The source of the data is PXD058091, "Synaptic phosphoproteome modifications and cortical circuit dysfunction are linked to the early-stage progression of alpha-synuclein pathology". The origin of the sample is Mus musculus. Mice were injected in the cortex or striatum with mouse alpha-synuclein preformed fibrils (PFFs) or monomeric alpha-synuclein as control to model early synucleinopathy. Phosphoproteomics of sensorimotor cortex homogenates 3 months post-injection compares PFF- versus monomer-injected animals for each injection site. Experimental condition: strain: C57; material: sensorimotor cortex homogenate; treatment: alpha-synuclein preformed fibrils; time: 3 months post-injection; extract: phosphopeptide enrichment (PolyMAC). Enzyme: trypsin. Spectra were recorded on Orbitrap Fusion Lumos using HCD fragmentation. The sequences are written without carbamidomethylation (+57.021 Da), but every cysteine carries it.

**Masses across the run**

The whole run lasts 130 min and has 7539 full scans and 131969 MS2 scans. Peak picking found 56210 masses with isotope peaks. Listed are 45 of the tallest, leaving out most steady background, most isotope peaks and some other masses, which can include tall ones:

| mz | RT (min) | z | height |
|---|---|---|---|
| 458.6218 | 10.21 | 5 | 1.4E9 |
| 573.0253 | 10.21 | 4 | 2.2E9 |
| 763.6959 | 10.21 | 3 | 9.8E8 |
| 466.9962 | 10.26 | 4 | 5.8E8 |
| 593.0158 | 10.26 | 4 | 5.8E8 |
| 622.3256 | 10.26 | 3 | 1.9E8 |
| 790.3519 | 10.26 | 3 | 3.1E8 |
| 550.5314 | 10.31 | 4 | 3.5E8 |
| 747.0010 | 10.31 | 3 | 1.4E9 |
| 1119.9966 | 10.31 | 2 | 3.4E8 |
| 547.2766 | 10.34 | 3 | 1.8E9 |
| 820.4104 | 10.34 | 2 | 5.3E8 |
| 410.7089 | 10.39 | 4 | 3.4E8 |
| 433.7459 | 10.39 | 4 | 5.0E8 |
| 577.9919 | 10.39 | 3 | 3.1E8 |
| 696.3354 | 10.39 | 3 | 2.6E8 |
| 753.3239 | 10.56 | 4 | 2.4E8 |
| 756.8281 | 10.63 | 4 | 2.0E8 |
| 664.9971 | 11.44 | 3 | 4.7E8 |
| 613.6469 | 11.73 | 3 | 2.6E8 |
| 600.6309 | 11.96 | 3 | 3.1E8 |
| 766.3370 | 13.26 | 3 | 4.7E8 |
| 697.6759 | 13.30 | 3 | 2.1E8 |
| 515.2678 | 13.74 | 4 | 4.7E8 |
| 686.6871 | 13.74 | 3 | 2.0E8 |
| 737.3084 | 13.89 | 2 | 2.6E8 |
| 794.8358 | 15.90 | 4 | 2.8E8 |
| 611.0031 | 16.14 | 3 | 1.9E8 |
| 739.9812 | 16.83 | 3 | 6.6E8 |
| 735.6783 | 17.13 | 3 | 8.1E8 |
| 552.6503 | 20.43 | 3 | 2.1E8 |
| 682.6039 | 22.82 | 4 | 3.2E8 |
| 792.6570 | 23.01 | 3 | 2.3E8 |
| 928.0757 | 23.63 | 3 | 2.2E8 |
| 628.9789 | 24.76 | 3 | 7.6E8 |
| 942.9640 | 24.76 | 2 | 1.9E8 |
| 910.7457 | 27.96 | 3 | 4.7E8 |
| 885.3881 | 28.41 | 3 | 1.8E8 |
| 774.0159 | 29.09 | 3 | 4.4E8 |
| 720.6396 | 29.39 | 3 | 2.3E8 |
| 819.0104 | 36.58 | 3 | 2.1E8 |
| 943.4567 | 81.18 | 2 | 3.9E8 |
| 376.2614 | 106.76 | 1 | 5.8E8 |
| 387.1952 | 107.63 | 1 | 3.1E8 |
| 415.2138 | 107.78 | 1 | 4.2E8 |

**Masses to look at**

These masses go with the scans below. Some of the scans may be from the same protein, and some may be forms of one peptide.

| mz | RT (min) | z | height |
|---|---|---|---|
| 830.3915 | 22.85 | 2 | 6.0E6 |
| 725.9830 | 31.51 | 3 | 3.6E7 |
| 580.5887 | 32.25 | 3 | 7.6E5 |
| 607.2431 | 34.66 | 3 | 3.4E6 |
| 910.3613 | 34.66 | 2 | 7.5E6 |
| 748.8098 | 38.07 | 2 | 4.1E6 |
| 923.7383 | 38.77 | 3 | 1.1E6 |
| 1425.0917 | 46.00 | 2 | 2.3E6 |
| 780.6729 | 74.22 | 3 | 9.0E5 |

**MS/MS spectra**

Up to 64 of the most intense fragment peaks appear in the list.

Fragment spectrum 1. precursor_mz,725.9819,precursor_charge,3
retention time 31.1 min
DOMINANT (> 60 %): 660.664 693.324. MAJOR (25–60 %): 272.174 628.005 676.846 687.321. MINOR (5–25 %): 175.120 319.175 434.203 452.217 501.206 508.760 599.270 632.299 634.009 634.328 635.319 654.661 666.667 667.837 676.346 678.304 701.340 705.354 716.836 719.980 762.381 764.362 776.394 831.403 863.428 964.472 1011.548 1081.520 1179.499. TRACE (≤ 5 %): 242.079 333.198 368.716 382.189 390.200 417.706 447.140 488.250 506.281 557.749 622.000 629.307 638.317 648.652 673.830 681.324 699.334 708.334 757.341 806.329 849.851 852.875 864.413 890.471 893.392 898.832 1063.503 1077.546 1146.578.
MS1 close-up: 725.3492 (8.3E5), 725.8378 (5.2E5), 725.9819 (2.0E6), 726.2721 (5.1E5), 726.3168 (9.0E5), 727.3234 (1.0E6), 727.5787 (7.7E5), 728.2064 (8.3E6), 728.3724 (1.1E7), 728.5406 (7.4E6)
Match: LS(ph)RS(ph)RTAS(ph)LTSAASIDGSR, 40%; alternatively LS(ph)RSRT(ph)AS(ph)LTSAASIDGSR, 30%; alternatively LSRS(ph)RT(ph)AS(ph)LTSAASIDGSR, 30%
Positional isomers that this scan does not fully resolve.
Source protein: Protein NDRG2 (Ndrg2, Q9QYG0)
Assigned peaks for the leading candidate:
175.120  y1
319.175  y3
382.189  b6-H3PO4^2
417.706  b7-H3PO4^2
434.203  y4
501.206  b8-H3PO4^2
557.749  b9-H3PO4^2
693.324  parent-H3PO4^3
705.354  y7
719.980  parent-H2O^3
776.394  y8
806.329  b14-H2O^2
863.428  y9
964.472  y10
1146.578  y12-H3PO4

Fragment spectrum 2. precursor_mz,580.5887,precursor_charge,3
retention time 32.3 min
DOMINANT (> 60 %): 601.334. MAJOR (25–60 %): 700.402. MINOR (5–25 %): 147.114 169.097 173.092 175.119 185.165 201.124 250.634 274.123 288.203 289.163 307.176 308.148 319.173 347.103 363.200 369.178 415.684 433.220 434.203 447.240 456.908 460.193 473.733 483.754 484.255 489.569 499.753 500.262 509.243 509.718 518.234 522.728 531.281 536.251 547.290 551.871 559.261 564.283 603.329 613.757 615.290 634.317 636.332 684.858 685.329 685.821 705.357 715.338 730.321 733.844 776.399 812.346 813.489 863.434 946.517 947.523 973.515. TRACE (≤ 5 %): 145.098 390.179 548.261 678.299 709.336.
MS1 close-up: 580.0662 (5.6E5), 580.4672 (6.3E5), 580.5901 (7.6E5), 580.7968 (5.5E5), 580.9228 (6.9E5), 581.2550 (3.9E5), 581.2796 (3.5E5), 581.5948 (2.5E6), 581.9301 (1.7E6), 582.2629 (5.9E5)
Match: S(ph)RTAS(ph)LTSAASIDGSR, 50%; alternatively S(ph)RT(ph)ASLTSAASIDGSR, 15%; alternatively SRT(ph)AS(ph)LTSAASIDGSR, 10%; alternatively S(ph)RTASLT(ph)SAASIDGSR, 5%
Positional isomers that this scan does not fully resolve.
Source protein: Protein NDRG2 (Ndrg2, Q9QYG0)
Assigned peaks for the leading candidate:
175.119  y1
319.173  y3
390.179  b7-H3PO4^2
434.203  y4
473.733  y10-H2O^2
547.290  y5
634.317  y6
678.299  b6-H3PO4
705.357  y7
776.399  y8
863.434  y9

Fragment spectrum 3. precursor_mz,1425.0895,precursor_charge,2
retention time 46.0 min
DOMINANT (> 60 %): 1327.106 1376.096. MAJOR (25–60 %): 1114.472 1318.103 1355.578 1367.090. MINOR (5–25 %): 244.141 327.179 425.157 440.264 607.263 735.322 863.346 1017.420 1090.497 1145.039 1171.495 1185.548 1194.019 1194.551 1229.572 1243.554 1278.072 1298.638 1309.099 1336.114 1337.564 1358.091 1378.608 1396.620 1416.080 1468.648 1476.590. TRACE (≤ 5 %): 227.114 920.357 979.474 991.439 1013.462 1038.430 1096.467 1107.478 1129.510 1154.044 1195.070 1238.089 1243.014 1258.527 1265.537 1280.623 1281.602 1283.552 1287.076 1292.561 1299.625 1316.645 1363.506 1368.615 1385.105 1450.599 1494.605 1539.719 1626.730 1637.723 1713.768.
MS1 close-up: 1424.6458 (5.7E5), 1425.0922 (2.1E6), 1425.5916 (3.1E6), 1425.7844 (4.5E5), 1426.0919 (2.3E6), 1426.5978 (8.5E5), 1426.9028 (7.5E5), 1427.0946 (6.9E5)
Match: SRT(ph)LS(ph)QSSESGTLPSGPPGHTMEVSC, 45%; alternatively S(ph)RTLS(ph)QSSESGTLPSGPPGHTMEVSC, 45%; alternatively SRT(ph)LSQSS(ph)ESGTLPSGPPGHTMEVSC, 5%
Positional isomers that this scan does not fully resolve.
Source protein: Protein NDRG2 (Ndrg2, Q9QYG0)
Assigned peaks for the leading candidate:
227.114  b2-NH3
244.141  b2
327.179  b3-H3PO4
425.157  b3
440.264  b4-H3PO4
607.263  b5-H3PO4
735.322  b6-H3PO4
863.346  y7
920.357  y8
1013.462  b20-H3PO4^2
1017.420  y9
1038.430  b9-H3PO4
1096.467  y10-H2O
1107.478  y22-H3PO4^2
1114.472  y10
1129.510  b22-H3PO4^2
1171.495  y11
1194.019  b23-H3PO4^2
1243.014  b23^2
1243.554  b24-H3PO4^2
1258.527  y12
1283.552  b24-H2O^2
1287.076  b25-H3PO4^2
1292.561  b24^2
1337.564  y13-H2O
1355.578  y13
1363.506  b12-H2O
1376.096  parent-H3PO4^2
1396.620  b13-H3PO4
1416.080  parent-H2O^2
1468.648  y14
1476.590  b13-H2O
1494.605  b13
1626.730  y16
1637.723  b16-H3PO4
1713.768  y17

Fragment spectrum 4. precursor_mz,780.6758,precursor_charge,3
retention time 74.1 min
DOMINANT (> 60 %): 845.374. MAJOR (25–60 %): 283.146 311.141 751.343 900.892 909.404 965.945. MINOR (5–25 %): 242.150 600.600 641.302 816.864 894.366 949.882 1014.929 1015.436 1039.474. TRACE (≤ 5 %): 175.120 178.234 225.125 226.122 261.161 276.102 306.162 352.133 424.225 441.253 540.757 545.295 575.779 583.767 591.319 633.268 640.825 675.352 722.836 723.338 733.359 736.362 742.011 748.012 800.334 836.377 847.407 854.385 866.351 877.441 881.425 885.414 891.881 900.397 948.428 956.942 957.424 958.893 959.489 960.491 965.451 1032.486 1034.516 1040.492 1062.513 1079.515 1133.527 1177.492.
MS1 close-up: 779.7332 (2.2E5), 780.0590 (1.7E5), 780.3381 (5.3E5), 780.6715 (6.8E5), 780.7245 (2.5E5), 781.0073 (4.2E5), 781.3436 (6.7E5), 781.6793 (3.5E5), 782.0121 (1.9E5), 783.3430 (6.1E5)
Match: YFLQGMGYMASSCMTRLS(ph)R as its M+1 isotope, 40%; alternatively YFLQGMGYMAS(ph)SCMTRLSR as its M+1 isotope, 20%; alternatively YFLQGMGYMASSCMT(ph)RLSR as its M+1 isotope, 15%; alternatively YFLQGMGYMASS(ph)CMTRLSR as its M+1 isotope, 15%
Positional isomers that this scan does not fully resolve.
Source protein: Protein NDRG2 (Ndrg2, Q9QYG0)
Assigned peaks for the leading candidate:
175.120  y1
242.150  internal-LQ
261.161  internal-FL
283.146  a2
311.141  b2
352.133  internal-MGY
424.225  b3
575.779  y10-H3PO4^2
641.302  y11-H3PO4^2
722.836  y12-H3PO4^2
723.338  y12-H3PO4^2 iso1
751.343  y13-H3PO4^2
800.334  y13^2
816.864  y14-H3PO4^2
845.374  y15-H3PO4^2
894.366  y15^2
909.404  y16-H3PO4^2
949.882  y16-NH3^2
965.945  y17-H3PO4^2
1014.929  y17^2
1015.436  y17^2 iso1
1039.474  y18-H3PO4^2
1079.515  y9-H3PO4
1177.492  y9

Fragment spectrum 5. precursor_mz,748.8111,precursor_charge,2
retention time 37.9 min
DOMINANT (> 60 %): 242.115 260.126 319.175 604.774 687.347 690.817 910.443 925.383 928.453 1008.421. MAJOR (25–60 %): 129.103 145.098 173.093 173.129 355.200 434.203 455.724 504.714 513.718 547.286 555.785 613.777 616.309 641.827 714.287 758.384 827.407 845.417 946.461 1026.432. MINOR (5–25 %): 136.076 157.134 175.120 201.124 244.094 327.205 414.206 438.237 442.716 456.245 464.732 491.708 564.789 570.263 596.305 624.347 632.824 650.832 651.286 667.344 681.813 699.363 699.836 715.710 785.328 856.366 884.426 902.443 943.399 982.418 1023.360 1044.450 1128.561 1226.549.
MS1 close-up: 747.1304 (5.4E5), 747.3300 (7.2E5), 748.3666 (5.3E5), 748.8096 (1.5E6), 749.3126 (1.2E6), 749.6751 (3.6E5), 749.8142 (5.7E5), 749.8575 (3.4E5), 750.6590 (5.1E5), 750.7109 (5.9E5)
Match: TASLTS(ph)AAS(ph)IDGSR, 60%; alternatively TASLT(ph)SAAS(ph)IDGSR, 35%
Positional isomers that this scan does not fully resolve.
Source protein: Protein NDRG2 (Ndrg2, Q9QYG0)
Assigned peaks for the leading candidate:
145.098  a2
173.093  b2
173.129  internal-SL-CO
175.120  y1
201.124  internal-SL
242.115  b3-H2O
260.126  b3
319.175  y3
355.200  b4-H2O
434.203  y4
456.245  b5-H2O
513.718  y10-H3PO4^2
547.286  y5
570.263  y11-H3PO4^2
613.777  y12-H3PO4^2
616.309  y6-H3PO4
687.347  y7-H3PO4
714.287  y6
758.384  y8-H3PO4
785.328  y7
856.366  y8
925.383  y9-H3PO4
1023.360  y9
1026.432  y10-H3PO4
1226.549  y12-H3PO4

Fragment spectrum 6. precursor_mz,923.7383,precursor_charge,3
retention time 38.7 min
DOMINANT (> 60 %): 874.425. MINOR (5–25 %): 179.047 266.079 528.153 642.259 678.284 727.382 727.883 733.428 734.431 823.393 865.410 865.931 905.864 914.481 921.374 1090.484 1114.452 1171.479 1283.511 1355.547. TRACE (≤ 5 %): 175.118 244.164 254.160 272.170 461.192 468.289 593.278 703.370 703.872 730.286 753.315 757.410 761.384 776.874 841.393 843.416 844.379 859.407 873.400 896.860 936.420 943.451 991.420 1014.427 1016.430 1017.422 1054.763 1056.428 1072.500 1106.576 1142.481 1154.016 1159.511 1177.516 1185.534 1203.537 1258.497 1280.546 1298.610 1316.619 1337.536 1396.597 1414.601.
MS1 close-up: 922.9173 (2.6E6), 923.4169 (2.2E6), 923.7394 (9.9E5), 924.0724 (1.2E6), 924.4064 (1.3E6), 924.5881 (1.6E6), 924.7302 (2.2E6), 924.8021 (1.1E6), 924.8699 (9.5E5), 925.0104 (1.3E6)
Match: S(ph)RTLSQSSESGTLPSGPPGHTMEVSC, 40%; alternatively SRTLS(ph)QSSESGTLPSGPPGHTMEVSC, 25%; alternatively SRT(ph)LSQSSESGTLPSGPPGHTMEVSC, 10%; alternatively SRTLSQS(ph)SESGTLPSGPPGHTMEVSC, 10%; alternatively none of these, 15%
Positional isomers that this scan does not fully resolve.
Source protein: Protein NDRG2 (Ndrg2, Q9QYG0), if the peptide is right
Assigned peaks for the leading candidate:
179.047  y1
266.079  y2
642.259  b12-H2O^2
678.284  y13^2
753.315  b6
1017.422  y9
1056.428  b9
1114.452  y10
1154.016  b23-H3PO4^2
1171.479  y11
1203.537  b12-H3PO4
1258.497  y12
1283.511  b12-H2O
1316.619  b13-H3PO4
1337.536  y13-H2O
1355.547  y13
1396.597  b13-H2O
1414.601  b13

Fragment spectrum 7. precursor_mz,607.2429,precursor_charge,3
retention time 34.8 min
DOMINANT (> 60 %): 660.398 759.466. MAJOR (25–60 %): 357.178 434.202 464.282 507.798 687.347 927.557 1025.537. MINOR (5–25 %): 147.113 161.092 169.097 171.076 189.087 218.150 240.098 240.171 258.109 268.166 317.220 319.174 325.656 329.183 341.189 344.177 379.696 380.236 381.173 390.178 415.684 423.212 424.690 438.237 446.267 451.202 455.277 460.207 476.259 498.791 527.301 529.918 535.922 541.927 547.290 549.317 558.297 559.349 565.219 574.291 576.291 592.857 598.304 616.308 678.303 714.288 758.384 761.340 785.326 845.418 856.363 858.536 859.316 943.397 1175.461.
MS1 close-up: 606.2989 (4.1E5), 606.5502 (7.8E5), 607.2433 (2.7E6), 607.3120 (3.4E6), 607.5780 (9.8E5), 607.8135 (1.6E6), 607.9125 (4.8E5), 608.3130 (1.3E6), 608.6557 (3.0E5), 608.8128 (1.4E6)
Match: S(ph)RTAS(ph)LTSAAS(ph)IDGSR, 60%; alternatively SRT(ph)AS(ph)LTSAAS(ph)IDGSR, 20%; alternatively S(ph)RT(ph)ASLTSAAS(ph)IDGSR, 15%
Positional isomers that this scan does not fully resolve.
Source protein: Protein NDRG2 (Ndrg2, Q9QYG0)
Assigned peaks for the leading candidate:
319.174  y3
344.177  y7-H3PO4^2
379.696  y8-H3PO4^2
390.178  b7-H3PO4^2
423.212  y9-H3PO4^2
434.202  y4
547.290  y5
565.219  b5-H3PO4
616.308  y6-H3PO4
678.303  b6-H3PO4
687.347  y7-H3PO4
714.288  y6
758.384  y8-H3PO4
785.326  y7
845.418  y9-H3PO4
856.363  y8
859.316  b7-H2O
943.397  y9
1175.461  b11-H3PO4

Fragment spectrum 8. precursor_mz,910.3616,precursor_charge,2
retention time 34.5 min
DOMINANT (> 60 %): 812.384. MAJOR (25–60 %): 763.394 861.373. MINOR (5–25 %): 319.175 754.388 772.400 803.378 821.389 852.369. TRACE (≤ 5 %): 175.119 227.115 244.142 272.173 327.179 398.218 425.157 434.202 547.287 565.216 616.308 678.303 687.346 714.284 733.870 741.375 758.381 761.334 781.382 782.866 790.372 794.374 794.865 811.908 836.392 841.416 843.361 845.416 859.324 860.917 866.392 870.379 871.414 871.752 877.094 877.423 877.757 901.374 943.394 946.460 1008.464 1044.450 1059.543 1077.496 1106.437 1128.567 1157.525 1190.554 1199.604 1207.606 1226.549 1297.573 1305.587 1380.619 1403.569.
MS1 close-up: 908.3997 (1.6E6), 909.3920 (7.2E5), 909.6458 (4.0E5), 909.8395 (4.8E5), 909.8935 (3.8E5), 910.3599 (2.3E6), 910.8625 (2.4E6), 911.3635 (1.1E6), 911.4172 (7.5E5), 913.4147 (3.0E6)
Match: SRT(ph)AS(ph)LTSAAS(ph)IDGSR, 90%; alternatively S(ph)RTAS(ph)LTSAAS(ph)IDGSR, 10%
Positional isomers that this scan does not fully resolve.
Source protein: Protein NDRG2 (Ndrg2, Q9QYG0)
Assigned peaks for the leading candidate:
175.119  y1
227.115  b2-NH3
244.142  b2
319.175  y3
327.179  b3-H3PO4
398.218  b4-H3PO4
425.157  b3
434.202  y4
547.287  y5
565.216  b5-H3PO4
616.308  y6-H3PO4
678.303  b6-H3PO4
687.346  y7-H3PO4
714.284  y6
758.381  y8-H3PO4
845.416  y9-H3PO4
859.324  b7-H2O
861.373  parent-H3PO4^2
943.394  y9
946.460  y10-H3PO4
1008.464  b10-H3PO4
1044.450  y10
1059.543  y11-H3PO4
1106.437  b10
1157.525  y11
1226.549  y12-H3PO4
1403.569  b13-H3PO4

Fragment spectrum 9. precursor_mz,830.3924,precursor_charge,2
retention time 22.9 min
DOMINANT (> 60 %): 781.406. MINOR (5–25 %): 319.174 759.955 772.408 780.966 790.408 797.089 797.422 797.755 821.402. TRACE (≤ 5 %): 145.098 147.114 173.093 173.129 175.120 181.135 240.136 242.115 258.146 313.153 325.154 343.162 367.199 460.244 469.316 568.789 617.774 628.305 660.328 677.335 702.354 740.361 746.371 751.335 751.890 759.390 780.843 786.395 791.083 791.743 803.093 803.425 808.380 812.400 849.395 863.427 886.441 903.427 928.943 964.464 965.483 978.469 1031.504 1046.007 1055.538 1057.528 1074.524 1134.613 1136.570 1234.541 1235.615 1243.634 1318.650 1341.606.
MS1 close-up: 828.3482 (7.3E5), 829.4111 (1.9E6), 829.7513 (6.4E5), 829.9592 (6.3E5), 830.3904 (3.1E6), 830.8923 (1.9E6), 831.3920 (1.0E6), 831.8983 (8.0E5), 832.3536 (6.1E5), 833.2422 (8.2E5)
Match: S(ph)RTASLTSAASIDGSR, 60%; alternatively SRT(ph)ASLTSAASIDGSR, 15%; alternatively SRTAS(ph)LTSAASIDGSR, 10%
Positional isomers that this scan does not fully resolve.
Source protein: Protein NDRG2 (Ndrg2, Q9QYG0)
Assigned peaks for the leading candidate:
145.098  internal-TA-CO
173.093  internal-TA
175.120  y1
319.174  y3
660.328  y14-NH3^2
781.406  parent-H3PO4^2
786.395  b8-H3PO4
863.427  y9
964.464  y10
1235.615  y13
1243.634  b13-H3PO4
1318.650  y14-H2O
1341.606  b13

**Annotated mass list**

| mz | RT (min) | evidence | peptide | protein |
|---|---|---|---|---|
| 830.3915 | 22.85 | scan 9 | S(ph)RTASLTSAASIDGSR (site uncertain) | Ndrg2 |
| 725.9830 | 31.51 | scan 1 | LS(ph)RS(ph)RTAS(ph)LTSAASIDGSR (site uncertain) | Ndrg2 |
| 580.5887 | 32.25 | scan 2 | S(ph)RTAS(ph)LTSAASIDGSR (site uncertain) | Ndrg2 |
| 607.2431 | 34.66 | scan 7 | S(ph)RTAS(ph)LTSAAS(ph)IDGSR (site uncertain) | Ndrg2 |
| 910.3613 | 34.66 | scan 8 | SRT(ph)AS(ph)LTSAAS(ph)IDGSR (site uncertain) | Ndrg2 |
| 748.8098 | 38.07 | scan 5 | TASLTS(ph)AAS(ph)IDGSR (site uncertain) | Ndrg2 |
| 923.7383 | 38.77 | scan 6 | S(ph)RTLSQSSESGTLPSGPPGHTMEVSC (only a guess) | Ndrg2, if the peptide is right |
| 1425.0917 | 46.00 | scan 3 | SRT(ph)LS(ph)QSSESGTLPSGPPGHTMEVSC (site uncertain) | Ndrg2 |
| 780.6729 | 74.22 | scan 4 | YFLQGMGYMASSCMTRLS(ph)R as its M+1 isotope (site uncertain) | Ndrg2 |

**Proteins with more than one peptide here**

- Scans 1, 2, 3, 4, 5, 7, 8 and 9: 5 peptides of Protein NDRG2 (Ndrg2, Q9QYG0). These scans cover residues 309-343 and 346-371 of its 371 residues. Scan 6 may belong here too.